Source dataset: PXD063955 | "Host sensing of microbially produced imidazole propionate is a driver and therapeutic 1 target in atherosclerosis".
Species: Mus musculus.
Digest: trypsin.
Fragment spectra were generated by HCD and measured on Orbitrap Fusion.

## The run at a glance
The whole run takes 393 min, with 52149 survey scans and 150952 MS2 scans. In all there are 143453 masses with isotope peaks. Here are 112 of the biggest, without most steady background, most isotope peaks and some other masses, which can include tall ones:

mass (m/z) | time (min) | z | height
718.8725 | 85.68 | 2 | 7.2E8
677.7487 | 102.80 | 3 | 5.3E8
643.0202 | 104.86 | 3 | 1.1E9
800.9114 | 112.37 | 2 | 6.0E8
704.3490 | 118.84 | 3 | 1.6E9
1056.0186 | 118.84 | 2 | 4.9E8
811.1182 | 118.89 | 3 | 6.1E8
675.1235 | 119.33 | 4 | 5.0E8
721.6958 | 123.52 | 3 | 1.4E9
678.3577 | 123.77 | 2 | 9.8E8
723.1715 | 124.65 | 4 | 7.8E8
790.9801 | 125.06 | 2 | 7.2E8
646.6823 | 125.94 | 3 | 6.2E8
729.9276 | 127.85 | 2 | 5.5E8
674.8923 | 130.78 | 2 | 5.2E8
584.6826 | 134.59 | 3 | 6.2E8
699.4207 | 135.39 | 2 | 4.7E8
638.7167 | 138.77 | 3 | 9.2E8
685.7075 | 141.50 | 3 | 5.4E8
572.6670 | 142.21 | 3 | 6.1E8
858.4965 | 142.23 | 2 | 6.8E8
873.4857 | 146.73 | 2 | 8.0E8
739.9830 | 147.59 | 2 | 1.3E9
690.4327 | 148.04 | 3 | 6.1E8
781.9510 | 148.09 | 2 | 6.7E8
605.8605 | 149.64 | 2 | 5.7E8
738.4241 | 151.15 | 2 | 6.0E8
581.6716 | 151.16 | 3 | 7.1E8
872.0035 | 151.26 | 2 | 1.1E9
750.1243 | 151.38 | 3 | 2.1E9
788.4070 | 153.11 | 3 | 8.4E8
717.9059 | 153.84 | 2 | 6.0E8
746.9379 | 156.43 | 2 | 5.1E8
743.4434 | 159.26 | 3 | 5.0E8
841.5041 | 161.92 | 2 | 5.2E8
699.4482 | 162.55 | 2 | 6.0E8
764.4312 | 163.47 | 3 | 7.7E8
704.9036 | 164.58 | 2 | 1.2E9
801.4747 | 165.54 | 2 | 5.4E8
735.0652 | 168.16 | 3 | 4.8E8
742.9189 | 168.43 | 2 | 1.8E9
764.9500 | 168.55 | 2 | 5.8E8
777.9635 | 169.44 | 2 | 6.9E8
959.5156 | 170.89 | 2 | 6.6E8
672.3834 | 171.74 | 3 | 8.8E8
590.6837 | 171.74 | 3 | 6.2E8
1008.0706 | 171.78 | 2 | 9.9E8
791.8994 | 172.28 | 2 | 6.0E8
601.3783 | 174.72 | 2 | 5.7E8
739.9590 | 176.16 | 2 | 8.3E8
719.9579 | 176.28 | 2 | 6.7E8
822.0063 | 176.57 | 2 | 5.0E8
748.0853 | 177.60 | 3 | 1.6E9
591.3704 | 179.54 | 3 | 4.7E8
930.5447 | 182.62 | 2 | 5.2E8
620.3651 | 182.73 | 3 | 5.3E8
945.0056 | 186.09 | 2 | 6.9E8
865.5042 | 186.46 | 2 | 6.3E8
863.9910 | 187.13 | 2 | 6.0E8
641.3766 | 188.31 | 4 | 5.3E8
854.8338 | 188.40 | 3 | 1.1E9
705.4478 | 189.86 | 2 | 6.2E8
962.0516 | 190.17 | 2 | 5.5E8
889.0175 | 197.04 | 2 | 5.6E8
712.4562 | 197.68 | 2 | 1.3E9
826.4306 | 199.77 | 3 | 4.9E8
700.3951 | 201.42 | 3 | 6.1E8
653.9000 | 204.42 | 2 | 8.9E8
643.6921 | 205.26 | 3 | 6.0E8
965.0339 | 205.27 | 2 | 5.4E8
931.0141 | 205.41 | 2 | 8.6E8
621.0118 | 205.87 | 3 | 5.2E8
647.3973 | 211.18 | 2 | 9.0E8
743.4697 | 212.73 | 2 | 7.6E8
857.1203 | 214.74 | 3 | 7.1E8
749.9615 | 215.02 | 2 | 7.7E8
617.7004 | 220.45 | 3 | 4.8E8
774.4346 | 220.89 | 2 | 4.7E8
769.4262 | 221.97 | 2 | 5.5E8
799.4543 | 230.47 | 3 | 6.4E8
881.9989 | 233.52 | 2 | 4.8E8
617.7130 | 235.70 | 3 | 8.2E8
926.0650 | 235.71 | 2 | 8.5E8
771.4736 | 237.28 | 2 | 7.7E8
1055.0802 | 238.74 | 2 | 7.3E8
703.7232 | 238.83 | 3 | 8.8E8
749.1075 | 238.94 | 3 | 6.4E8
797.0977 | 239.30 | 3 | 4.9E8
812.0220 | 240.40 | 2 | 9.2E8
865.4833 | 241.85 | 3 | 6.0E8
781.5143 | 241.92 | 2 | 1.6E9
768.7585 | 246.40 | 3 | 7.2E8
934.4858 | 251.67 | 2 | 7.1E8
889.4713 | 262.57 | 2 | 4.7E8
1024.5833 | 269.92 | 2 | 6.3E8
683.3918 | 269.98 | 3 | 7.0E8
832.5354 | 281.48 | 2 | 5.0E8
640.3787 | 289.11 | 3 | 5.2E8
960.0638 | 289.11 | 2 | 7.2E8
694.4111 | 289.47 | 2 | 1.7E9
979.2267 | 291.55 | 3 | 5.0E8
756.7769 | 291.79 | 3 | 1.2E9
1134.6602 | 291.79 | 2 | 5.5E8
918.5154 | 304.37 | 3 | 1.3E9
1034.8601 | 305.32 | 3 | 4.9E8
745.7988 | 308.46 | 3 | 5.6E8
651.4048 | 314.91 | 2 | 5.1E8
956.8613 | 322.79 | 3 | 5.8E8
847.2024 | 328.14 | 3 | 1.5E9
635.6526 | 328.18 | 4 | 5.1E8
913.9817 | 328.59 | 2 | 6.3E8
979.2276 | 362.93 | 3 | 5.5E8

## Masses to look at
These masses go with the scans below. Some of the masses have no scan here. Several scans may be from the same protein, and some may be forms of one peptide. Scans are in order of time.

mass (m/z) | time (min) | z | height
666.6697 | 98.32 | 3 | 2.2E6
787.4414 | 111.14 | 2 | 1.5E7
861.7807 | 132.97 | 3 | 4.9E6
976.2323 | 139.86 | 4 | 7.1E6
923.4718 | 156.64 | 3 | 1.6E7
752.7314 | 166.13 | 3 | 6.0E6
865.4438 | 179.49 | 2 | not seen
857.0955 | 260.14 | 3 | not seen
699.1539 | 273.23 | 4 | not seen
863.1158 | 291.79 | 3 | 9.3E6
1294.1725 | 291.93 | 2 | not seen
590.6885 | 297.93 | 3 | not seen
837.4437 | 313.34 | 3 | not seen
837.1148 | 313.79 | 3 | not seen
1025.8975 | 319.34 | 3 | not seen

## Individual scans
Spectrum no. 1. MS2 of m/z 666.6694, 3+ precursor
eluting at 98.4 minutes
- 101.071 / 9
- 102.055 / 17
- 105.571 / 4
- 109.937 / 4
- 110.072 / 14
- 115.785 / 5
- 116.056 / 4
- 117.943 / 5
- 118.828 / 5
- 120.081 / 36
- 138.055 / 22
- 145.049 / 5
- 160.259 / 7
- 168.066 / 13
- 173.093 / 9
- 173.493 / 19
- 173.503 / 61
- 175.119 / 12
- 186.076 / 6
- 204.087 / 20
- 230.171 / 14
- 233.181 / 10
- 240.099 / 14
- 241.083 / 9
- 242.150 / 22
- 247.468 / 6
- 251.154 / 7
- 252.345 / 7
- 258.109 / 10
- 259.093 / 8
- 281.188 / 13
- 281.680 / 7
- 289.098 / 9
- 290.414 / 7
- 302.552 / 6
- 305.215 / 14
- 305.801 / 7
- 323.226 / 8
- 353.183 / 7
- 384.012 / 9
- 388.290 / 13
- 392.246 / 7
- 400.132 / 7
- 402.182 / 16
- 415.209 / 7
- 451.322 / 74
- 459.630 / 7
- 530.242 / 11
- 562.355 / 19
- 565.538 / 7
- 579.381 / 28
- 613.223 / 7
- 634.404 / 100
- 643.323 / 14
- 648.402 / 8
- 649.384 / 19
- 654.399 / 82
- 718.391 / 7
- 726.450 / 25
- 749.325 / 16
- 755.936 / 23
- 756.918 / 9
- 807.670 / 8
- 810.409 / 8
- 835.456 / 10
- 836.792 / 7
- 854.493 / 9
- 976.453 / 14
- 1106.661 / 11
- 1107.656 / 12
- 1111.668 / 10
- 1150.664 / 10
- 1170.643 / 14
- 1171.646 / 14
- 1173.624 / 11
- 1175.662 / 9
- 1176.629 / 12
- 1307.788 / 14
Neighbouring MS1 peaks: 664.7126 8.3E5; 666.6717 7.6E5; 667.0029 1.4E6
Top hit: LQC(+57.02)QLQENEEFQK(+304.21) (confidence 99%)
From: Microtubule-actin cross-linking factor 1, isoforms 1/2/3/4 (Macf1, Q9QXZ0)
Labelled peaks:
Q immonium 101.07
E immonium 102.06
F immonium 120.08
b2 242.15
y2-NH3^2+ 281.68
cleaved tag 305.22
b3 402.18
y1 451.32
b4 530.24
y2-NH3 562.36
y2 579.38
b5 643.32
y3 726.45

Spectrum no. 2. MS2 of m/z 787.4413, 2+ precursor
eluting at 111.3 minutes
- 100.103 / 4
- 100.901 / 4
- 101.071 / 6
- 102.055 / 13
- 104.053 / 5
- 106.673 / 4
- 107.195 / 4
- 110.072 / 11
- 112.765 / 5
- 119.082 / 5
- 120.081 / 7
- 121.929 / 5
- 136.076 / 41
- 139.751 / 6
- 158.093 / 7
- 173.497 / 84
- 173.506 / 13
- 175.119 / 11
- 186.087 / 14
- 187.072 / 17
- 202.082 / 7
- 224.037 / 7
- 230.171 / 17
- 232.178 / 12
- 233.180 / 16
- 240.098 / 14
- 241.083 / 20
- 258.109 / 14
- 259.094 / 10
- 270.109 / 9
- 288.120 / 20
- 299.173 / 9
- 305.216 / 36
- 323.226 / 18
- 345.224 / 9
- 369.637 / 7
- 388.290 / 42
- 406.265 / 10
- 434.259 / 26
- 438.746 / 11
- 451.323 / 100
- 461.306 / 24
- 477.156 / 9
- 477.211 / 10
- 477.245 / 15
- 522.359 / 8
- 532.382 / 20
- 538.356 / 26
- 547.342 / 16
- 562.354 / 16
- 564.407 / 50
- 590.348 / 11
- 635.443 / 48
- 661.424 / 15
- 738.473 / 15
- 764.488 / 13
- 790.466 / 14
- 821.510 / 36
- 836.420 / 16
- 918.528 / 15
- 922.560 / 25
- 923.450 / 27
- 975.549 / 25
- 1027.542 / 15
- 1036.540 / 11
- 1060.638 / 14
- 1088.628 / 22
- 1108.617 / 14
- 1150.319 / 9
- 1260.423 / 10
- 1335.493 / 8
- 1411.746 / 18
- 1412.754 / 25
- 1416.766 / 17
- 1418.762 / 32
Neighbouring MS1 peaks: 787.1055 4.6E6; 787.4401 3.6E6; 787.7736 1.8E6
Top hit: (+304.21)-EIC(+57.02)ESISK(+304.21) (confidence 98%)
From: Protein SAAL1 (Saal1, Q9D2C2)
Labelled peaks:
E immonium 102.06
cleaved tag 305.22
a1 406.27
b1 434.26
y1 451.32
y2 538.36
b2 547.34
y4 738.47
b4 836.42
b5 923.45
y6 1027.54
b6 1036.54

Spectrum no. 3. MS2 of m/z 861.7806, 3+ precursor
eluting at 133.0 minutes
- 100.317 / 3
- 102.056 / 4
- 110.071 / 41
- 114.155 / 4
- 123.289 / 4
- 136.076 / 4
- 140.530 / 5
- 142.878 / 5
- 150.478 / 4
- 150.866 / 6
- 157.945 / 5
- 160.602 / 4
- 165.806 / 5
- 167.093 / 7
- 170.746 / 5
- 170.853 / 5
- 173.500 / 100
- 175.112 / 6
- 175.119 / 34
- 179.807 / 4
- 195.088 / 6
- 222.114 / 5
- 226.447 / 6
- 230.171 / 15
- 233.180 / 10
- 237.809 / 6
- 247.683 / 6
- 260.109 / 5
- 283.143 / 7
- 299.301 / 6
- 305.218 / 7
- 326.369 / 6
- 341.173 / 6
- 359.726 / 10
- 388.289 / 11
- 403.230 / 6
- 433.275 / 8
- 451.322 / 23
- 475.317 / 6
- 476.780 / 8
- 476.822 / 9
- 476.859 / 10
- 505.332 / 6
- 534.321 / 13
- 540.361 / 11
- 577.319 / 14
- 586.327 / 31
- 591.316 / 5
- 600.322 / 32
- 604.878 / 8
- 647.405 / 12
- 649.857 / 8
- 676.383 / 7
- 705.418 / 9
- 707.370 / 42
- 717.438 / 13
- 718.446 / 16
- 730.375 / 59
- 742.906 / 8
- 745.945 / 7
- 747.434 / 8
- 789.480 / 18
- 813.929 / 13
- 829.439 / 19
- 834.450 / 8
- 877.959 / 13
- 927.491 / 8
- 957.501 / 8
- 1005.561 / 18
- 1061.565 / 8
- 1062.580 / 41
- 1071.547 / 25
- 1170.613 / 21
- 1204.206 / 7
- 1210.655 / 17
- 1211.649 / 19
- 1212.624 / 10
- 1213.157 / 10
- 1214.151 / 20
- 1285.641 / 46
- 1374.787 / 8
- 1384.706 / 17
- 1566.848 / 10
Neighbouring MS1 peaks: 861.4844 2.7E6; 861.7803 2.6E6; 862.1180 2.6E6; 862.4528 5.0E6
Top hit: (+304.21)-QTLAATDGHVDVNQVPETLDR (confidence 99%)
From: Microtubule-actin cross-linking factor 1, isoforms 1/2/3/4 (Macf1, Q9QXZ0)
Labelled peaks:
E immonium 102.06
H immonium 110.07
int GH-CO 167.09
y1 175.12
int GH 195.09
y3 403.23
b1 433.28
b2 534.32
b9-H2O^2+ 591.32
b9^2+ 600.32
b3 647.41
b10^2+ 649.86
b11^2+ 707.37
b4 718.45
y6 730.38
b5 789.48
b13^2+ 813.93
y7 829.44
b14^2+ 877.96
b15^2+ 927.49
y8 957.50
b7 1005.56
b8 1062.58
y9 1071.55
y10 1170.61
y11 1285.64
y12 1384.71

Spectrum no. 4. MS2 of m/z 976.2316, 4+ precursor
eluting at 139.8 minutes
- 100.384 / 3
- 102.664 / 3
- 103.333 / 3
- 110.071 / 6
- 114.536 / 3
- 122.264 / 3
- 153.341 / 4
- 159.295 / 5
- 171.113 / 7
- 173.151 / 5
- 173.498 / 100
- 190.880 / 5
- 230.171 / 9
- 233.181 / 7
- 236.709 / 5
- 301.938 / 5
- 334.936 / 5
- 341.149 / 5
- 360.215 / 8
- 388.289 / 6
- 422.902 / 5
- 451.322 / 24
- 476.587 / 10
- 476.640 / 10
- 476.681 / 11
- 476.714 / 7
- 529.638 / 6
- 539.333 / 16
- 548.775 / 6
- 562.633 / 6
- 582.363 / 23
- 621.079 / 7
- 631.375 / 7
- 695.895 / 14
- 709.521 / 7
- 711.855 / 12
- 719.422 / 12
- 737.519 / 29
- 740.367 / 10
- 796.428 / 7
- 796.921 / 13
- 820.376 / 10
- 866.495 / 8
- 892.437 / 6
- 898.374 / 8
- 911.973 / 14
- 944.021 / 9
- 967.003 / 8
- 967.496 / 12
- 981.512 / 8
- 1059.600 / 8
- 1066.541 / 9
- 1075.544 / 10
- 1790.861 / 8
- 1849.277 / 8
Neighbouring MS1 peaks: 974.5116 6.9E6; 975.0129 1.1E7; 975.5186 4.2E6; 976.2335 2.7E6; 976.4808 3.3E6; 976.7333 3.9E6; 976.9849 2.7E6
Top hit: (+304.21)-K(+304.21)PENPSESDTEEPTIC(+57.02)GPTQDDFHMK(+304.21) (confidence 99%)
From: Protein SAAL1 (Saal1, Q9D2C2)
Labelled peaks:
H immonium 110.07
int PEN 341.15
y3^2+ 360.22
y1 451.32
b4^2+ 539.33
y6^2+ 548.78
y2 582.36
b6^2+ 631.38
b7^2+ 695.90
a1 709.52
y9^2+ 711.86
y3 719.42
b1 737.52
y10^2+ 740.37
b9^2+ 796.92
y11^2+ 820.38
y4 866.50
b11^2+ 911.97
b12-H2O^2+ 967.50
y5 981.51
b14-H2O^2+ 1066.54
b14^2+ 1075.54

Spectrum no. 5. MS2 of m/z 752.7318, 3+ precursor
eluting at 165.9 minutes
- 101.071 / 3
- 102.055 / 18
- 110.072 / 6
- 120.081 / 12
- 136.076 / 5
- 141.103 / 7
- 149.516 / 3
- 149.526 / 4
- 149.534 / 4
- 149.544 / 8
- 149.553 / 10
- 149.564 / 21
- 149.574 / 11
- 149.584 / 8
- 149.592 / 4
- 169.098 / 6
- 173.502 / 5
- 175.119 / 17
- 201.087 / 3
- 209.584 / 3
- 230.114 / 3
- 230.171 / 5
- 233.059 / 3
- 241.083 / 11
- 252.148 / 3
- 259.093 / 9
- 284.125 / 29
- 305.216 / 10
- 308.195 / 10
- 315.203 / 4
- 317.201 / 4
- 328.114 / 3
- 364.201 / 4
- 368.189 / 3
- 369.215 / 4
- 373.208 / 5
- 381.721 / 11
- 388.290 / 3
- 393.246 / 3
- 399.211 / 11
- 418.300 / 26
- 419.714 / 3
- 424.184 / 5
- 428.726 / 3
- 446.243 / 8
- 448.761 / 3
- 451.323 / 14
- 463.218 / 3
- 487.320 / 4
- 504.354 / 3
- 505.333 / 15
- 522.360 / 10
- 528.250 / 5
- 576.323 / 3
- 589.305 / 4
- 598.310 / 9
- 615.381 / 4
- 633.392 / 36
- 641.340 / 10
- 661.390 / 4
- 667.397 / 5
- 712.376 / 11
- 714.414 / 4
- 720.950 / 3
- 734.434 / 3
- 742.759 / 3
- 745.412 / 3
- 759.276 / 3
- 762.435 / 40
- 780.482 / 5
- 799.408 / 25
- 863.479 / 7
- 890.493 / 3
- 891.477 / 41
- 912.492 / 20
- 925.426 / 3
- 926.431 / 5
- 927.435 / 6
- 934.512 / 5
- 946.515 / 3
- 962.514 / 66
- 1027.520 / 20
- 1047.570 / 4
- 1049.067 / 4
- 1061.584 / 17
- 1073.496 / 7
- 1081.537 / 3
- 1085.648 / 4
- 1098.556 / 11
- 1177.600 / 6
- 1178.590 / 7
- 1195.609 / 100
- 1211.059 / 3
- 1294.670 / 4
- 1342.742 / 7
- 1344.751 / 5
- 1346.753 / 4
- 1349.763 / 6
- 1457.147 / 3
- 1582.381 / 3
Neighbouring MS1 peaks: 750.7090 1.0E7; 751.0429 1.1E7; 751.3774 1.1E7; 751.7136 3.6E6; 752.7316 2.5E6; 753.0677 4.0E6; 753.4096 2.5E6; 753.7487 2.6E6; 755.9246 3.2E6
Top hit: (+304.21)-LSQEEAVPADLSALESHR (confidence 99%)
From: Microtubule-actin cross-linking factor 1, isoforms 1/2/3/4 (Macf1, Q9QXZ0)
Labelled peaks:
Q immonium 101.07
E immonium 102.06
H immonium 110.07
int PA-CO 141.10
int PA 169.10
y1 175.12
int EA 201.09
int EE-H2O 241.08
int EE 259.09
int PAD 284.13
cleaved tag 305.22
y3 399.21
b1 418.30
b2-H2O 487.32
b2 505.33
y4 528.25
y11-H2O^2+ 589.31
y11^2+ 598.31
b3-H2O 615.38
b3 633.39
y5 641.34
y6 712.38
a4 734.43
b4-NH3 745.41
b4 762.44
y7 799.41
a5 863.48
b5 891.48
y8 912.49
b6 962.51
y9 1027.52
b7 1061.58
y10-NH3 1081.54
y10 1098.56
y11-H2O 1177.60
y11-NH3 1178.59
y11 1195.61
y12 1294.67

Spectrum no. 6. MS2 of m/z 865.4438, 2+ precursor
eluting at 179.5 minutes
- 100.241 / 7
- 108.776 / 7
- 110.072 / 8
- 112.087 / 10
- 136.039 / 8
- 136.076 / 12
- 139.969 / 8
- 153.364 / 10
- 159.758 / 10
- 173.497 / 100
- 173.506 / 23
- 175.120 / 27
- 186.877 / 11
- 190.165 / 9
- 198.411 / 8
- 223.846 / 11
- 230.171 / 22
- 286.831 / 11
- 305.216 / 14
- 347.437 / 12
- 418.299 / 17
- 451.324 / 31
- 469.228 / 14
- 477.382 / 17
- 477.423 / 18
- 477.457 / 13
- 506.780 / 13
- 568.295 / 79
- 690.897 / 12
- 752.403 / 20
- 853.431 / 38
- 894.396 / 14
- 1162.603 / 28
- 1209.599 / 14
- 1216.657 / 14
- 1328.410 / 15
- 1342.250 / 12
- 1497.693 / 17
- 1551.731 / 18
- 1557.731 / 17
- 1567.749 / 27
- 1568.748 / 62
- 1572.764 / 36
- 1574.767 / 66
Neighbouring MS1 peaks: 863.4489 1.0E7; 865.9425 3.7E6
Top hit: (+304.21)-SENLEGLDVYMR (confidence 90%)
From: Protein SAAL1 (Saal1, Q9D2C2)
Labelled peaks:
R-NH3 immonium 112.09
Y immonium 136.08
y1 175.12
cleaved tag 305.22
y3 469.23
y4 568.30
y7 853.43
b8 1162.60
y10 1209.60

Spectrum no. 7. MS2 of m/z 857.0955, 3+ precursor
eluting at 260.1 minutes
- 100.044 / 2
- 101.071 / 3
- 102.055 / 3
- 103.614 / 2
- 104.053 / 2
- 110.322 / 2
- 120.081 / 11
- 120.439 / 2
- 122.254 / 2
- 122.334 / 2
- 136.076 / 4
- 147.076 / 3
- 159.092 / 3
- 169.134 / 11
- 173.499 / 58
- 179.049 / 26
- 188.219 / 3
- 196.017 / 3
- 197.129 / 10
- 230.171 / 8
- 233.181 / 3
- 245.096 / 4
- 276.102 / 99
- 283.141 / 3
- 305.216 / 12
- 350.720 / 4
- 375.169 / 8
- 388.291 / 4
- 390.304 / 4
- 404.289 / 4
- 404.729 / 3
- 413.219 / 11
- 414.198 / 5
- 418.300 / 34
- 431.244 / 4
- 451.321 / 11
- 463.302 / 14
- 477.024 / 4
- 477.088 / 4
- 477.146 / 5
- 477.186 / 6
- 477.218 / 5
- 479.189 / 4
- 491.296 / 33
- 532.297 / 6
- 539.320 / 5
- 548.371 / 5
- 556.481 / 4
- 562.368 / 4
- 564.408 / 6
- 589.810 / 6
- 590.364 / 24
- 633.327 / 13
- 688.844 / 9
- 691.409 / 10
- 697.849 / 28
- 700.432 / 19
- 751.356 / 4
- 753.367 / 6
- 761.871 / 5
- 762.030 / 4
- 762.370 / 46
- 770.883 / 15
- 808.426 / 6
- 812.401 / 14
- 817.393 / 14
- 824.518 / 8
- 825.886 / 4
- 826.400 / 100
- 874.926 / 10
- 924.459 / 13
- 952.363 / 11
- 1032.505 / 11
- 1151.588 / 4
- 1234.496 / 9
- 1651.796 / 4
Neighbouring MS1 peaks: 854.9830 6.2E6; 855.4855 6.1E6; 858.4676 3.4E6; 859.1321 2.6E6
Top hit: (+304.21)-LPGQPHEDSEEQPVFSIVPC(+57.02) (confidence 99%)
From: Protein SAAL1 (Saal1, Q9D2C2)
Labelled peaks:
Q immonium 101.07
E immonium 102.06
F immonium 120.08
int PV-CO 169.13
y1 179.05
int PV 197.13
y2 276.10
int PGQ 283.14
cleaved tag 305.22
y3 375.17
a1 390.30
b1 418.30
int PHED 479.19
b7^2+ 532.30
b8^2+ 589.81
b9^2+ 633.33
b10-H2O^2+ 688.84
b10^2+ 697.85
b4 700.43
b11-H2O^2+ 753.37
b11^2+ 762.37
b12-H2O^2+ 817.39
b12^2+ 826.40
b13^2+ 874.93
b14^2+ 924.46
b16-H2O^2+ 1032.51
b12 1651.80

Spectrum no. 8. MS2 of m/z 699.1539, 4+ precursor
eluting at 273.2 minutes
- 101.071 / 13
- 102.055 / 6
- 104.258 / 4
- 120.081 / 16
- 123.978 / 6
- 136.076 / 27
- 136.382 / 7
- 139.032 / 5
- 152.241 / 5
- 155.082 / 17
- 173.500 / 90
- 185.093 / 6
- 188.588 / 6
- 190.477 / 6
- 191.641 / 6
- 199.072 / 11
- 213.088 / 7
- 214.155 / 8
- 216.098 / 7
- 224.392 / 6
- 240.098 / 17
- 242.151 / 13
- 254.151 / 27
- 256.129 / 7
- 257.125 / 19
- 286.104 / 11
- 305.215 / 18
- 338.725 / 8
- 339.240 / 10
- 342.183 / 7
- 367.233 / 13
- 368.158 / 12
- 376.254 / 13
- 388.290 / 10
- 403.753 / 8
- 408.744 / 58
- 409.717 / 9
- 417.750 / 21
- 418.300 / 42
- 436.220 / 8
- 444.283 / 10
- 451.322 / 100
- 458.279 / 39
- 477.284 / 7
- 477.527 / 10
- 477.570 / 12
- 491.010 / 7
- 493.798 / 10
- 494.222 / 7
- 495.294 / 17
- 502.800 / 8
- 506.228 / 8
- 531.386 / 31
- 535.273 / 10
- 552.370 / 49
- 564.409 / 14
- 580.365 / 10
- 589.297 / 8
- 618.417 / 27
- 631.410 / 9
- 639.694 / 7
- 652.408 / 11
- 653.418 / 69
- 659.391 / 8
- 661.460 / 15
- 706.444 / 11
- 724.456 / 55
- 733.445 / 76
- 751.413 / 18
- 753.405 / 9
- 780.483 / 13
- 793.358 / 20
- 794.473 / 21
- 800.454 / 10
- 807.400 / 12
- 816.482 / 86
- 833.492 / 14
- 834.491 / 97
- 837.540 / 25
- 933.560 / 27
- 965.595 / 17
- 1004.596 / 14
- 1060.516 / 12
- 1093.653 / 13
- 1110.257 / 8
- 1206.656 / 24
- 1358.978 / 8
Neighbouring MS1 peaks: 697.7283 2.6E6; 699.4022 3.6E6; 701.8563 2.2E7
Top hit: (+304.21)-LLSDTVASDPGVLQQQLATTK(+304.21) (confidence 99%)
From: Microtubule-actin cross-linking factor 1, isoforms 1/2/3/4 (Macf1, Q9QXZ0)
Labelled peaks:
Q immonium 101.07
int PG 155.08
int DP-CO 185.09
int DP 213.09
int LQ-CO 214.16
int LQ 242.15
int PGV 254.15
int QQ 257.13
cleaved tag 305.22
int PGVL 367.23
b1 418.30
y1 451.32
int PGVLQ 495.29
b2 531.39
y2 552.37
b3 618.42
y3 653.42
y9-NH3^2+ 659.39
y4-H2O 706.44
y4 724.46
b4 733.45
y12^2+ 794.47
b5-H2O 816.48
b5 834.49
y5 837.54
b6 933.56
y6 965.60
b7 1004.60
y7 1093.65
b9 1206.66

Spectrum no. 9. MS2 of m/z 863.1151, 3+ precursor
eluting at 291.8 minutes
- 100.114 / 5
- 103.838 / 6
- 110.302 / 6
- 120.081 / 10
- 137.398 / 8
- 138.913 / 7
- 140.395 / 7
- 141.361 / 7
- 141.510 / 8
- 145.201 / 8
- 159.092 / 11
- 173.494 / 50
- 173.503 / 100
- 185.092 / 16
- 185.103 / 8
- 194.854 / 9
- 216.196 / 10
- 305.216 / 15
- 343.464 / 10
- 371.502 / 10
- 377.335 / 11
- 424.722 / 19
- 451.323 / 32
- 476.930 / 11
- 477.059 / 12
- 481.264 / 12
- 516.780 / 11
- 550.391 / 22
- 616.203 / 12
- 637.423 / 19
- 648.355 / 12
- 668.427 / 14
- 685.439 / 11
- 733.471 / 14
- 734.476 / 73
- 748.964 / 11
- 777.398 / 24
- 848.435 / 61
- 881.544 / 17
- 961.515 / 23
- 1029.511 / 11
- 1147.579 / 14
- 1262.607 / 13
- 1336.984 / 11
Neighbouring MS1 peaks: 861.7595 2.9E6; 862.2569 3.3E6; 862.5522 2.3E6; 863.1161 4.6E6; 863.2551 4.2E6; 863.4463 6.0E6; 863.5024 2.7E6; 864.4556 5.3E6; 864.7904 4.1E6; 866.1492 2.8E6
Top hit: (+304.21)-EVDEALADDLEDSFPSVK(+304.21) (confidence 99%)
From: Protein SAAL1 (Saal1, Q9D2C2)
Labelled peaks:
F immonium 120.08
int PS 185.09
cleaved tag 305.22
y1 451.32
y2 550.39
y3 637.42
b3 648.36
y4 734.48
b4 777.40
b5 848.44
y5 881.54
b6 961.52
b8 1147.58
b9 1262.61

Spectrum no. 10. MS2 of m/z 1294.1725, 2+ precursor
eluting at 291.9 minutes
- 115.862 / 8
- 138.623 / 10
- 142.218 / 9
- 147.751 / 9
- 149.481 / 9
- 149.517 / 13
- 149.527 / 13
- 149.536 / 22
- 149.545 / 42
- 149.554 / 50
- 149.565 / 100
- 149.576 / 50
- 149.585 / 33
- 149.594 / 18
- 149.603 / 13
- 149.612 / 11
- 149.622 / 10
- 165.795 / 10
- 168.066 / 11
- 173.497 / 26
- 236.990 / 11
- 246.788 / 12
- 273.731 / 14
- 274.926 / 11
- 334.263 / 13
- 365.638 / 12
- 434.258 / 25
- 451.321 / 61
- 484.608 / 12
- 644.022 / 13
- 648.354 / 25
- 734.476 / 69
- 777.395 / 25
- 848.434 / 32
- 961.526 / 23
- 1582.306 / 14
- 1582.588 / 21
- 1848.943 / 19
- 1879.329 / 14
Same neutral mass as scan 9, at another charge and at about the same time. Recurring here: that scan's b3, b4, b5, b6, y1 and y4.
Top hit: (+304.21)-EVDEALADDLEDSFPSVK(+304.21) (confidence 90%)
From: Protein SAAL1 (Saal1, Q9D2C2)
Labelled peaks:
b1 434.26
y1 451.32
b3 648.35
y4 734.48
b4 777.40
b5 848.43
b6 961.53

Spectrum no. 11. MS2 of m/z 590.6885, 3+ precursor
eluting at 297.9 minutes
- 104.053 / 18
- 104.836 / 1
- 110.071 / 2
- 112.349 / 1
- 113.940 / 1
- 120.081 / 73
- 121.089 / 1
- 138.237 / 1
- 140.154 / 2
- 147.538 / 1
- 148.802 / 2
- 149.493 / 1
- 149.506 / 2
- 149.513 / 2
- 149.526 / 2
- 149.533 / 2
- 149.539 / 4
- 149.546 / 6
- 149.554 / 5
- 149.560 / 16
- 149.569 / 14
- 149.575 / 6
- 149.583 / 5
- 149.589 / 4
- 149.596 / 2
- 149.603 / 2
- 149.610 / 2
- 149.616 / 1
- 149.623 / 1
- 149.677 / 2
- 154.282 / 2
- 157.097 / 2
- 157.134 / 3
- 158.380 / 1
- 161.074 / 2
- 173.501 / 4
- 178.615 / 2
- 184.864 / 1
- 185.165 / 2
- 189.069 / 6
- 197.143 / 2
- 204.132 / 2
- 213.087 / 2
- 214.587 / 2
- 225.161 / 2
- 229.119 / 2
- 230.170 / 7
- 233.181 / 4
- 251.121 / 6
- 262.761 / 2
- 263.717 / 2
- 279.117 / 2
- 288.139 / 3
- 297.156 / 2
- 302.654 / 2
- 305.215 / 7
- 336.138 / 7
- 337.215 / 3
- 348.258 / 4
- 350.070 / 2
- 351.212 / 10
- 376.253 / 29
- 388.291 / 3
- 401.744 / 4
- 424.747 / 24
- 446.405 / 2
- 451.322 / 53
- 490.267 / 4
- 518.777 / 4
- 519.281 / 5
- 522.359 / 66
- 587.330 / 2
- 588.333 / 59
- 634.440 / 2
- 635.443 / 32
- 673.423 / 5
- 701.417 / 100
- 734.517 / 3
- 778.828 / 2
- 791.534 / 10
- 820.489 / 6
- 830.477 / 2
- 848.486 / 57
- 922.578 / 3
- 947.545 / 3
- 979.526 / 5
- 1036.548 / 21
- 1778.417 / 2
Top hit: (+304.21)-APDIFMGVLAK(+304.21) (confidence 99%)
From: Protein SAAL1 (Saal1, Q9D2C2)
Labelled peaks:
M immonium 104.05
F immonium 120.08
int GV 157.10
int MG-CO 161.07
int MG 189.07
int PD 213.09
int DI 229.12
int FM-CO 251.12
int FM 279.12
int MGV 288.14
cleaved tag 305.22
int FMG 336.14
a1 348.26
b1 376.25
y1 451.32
y2 522.36
b3 588.33
y3 635.44
a4 673.42
b4 701.42
y4 734.52
y5 791.53
a5 820.49
b5-H2O 830.48
b5 848.49
y6 922.58
b6 979.53
b7 1036.55

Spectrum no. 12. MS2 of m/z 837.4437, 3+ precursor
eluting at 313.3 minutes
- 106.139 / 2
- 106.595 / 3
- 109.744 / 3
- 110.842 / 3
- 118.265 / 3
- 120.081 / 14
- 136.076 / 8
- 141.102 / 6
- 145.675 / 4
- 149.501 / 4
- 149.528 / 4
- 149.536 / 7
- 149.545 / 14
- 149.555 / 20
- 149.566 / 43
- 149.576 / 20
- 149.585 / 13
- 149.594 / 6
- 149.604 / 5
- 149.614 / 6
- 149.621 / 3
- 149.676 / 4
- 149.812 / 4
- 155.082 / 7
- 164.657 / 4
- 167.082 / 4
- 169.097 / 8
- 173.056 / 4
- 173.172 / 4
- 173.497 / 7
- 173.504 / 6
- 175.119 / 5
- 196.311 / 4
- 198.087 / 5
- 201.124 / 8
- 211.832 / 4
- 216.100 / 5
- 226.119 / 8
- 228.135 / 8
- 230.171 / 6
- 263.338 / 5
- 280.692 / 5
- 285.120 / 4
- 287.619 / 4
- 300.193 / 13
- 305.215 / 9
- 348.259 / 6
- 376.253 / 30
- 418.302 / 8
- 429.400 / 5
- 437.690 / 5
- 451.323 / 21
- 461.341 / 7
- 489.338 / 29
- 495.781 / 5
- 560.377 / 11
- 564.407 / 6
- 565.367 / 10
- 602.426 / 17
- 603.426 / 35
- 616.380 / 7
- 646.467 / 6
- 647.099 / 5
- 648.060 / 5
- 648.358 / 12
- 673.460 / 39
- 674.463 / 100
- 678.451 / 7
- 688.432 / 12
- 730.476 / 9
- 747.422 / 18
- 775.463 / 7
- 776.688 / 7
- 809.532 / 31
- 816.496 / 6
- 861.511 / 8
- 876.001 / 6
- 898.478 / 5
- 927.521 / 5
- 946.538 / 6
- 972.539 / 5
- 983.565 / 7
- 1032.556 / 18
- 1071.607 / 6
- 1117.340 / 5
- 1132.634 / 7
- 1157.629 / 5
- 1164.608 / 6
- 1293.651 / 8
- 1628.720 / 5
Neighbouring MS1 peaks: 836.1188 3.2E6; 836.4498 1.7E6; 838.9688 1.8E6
Top hit: no peptide assigned

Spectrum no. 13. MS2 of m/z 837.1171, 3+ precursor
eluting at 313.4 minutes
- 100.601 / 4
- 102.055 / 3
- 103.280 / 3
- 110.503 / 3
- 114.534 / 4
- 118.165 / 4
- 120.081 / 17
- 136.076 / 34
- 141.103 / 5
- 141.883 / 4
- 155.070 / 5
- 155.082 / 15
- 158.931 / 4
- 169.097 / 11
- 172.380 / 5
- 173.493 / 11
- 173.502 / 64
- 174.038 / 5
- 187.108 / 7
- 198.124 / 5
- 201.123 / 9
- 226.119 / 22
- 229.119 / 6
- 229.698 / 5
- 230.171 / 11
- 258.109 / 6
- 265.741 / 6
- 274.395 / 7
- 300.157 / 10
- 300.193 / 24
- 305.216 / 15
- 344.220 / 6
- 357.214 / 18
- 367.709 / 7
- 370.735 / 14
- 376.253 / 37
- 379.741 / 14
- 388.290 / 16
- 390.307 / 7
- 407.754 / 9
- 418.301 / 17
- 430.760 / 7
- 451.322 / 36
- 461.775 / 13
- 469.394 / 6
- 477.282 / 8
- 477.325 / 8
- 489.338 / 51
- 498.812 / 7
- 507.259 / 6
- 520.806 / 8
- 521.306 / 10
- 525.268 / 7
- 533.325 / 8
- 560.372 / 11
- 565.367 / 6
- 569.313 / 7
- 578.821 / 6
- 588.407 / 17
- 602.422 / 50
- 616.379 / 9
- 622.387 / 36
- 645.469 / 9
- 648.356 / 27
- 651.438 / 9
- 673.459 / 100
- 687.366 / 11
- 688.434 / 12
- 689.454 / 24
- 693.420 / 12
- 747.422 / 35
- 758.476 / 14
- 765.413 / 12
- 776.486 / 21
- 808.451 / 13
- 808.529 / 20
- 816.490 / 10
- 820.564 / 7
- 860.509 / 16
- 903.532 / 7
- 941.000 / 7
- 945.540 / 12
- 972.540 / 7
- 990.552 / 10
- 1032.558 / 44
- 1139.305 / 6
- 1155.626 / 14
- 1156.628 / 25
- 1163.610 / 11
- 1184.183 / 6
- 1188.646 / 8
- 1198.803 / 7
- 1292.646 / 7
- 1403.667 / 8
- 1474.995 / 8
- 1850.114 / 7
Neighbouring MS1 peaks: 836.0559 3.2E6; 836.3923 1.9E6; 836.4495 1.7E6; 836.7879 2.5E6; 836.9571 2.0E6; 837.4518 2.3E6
Top hit: (+304.21)-AIAQSQSVQESMESLLQSIR (confidence 90%)
From: Microtubule-actin cross-linking factor 1, isoforms 1/2/3/4 (Macf1, Q9QXZ0)
Labelled peaks:
E immonium 102.06
cleaved tag 305.22
b1 376.25
b2 489.34
b3 560.37
y5 616.38
b4 688.43
y7 816.49
b6 903.53
y8 945.54
b7-H2O 972.54
b7 990.55
y10 1163.61
y11 1292.65
y12-NH3 1403.67
Apparently also in the isolation window: (+304.21)-LAVTSYTDIADLMDAGNK(+304.21) (3+), giving y1 451.32, y2 565.37, b3 588.41, y3 622.39, b4 689.45, y4 693.42, b5 776.49, y5 808.45, b8 1155.63

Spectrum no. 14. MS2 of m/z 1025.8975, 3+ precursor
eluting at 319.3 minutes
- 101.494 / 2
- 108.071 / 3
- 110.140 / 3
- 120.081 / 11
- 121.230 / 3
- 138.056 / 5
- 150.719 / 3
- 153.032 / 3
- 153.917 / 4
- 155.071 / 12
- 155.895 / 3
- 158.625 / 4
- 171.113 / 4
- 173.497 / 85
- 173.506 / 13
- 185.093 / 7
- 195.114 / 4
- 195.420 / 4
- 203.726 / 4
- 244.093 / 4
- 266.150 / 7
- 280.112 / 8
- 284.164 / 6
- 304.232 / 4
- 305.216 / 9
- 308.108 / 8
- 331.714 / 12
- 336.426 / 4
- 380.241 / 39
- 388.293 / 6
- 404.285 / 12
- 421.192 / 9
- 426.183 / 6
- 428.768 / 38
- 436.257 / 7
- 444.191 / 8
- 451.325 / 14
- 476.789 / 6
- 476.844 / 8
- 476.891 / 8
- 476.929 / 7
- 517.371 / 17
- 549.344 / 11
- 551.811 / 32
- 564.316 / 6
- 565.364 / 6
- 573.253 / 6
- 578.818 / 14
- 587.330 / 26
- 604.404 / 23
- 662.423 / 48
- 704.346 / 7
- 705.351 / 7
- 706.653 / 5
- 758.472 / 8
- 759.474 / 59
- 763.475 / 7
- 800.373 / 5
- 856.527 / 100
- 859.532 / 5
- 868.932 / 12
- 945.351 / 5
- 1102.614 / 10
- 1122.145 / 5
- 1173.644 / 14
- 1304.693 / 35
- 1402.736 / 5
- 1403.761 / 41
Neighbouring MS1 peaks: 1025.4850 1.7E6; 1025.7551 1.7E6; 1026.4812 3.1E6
Top hit: (+304.21)-VISPTGNEAMVPSVC(+57.02)FLIPPPNK(+304.21) (confidence 99%)
From: Microtubule-actin cross-linking factor 1, isoforms 1/2/3/4 (Macf1, Q9QXZ0)
Labelled peaks:
F immonium 120.08
int SP 185.09
int PP 195.11
int NE 244.09
int VPS-H2O 266.15
int C(+57.02)F-CO 280.11
int VPS 284.16
cleaved tag 305.22
int C(+57.02)F 308.11
y3^2+ 331.71
y4^2+ 380.24
b1 404.29
int C(+57.02)FL 421.19
y5^2+ 428.77
int PSVC(+57.02) 444.19
y1 451.33
b2 517.37
y2 565.36
b3 604.40
y3 662.42
int PSVC(+57.02)FL 704.35
y4 759.47
y5 856.53
b6 859.53
b8 1102.61
b9 1173.64
b10 1304.69
b11 1403.76

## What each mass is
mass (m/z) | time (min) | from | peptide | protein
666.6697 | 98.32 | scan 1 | LQC(+57.02)QLQENEEFQK(+304.21) | Macf1
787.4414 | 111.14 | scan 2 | (+304.21)-EIC(+57.02)ESISK(+304.21) | Saal1
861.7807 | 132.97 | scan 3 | (+304.21)-QTLAATDGHVDVNQVPETLDR | Macf1
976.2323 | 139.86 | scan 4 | (+304.21)-K(+304.21)PENPSESDTEEPTIC(+57.02)GPTQDDFHMK(+304.21) | Saal1
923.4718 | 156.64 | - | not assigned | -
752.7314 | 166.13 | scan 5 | (+304.21)-LSQEEAVPADLSALESHR | Macf1
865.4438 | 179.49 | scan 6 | (+304.21)-SENLEGLDVYMR | Saal1
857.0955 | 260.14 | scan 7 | (+304.21)-LPGQPHEDSEEQPVFSIVPC(+57.02) | Saal1
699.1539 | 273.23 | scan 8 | (+304.21)-LLSDTVASDPGVLQQQLATTK(+304.21) | Macf1
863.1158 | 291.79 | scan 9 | (+304.21)-EVDEALADDLEDSFPSVK(+304.21) | Saal1
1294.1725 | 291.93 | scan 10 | (+304.21)-EVDEALADDLEDSFPSVK(+304.21) | Saal1
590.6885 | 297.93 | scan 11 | (+304.21)-APDIFMGVLAK(+304.21) | Saal1
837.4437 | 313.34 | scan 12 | not assigned | -
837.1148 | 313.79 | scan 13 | (+304.21)-AIAQSQSVQESMESLLQSIR | Macf1
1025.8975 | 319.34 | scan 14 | (+304.21)-VISPTGNEAMVPSVC(+57.02)FLIPPPNK(+304.21) | Macf1

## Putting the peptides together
- Scans 1, 3, 5, 8, 13 and 14: 6 peptides of Microtubule-actin cross-linking factor 1, isoforms 1/2/3/4 (Macf1, Q9QXZ0). These scans cover residues 905-927, 1180-1197, 3749-3769, 3987-4007, 4072-4091 and 4793-4805 of its 7354 residues.
- Scans 2, 4, 6, 7, 9, 10 and 11: 6 peptides of Protein SAAL1 (Saal1, Q9D2C2). These scans cover residues 94-104, 126-133, 229-248, 258-269, 369-394 and 454-471 of its 474 residues.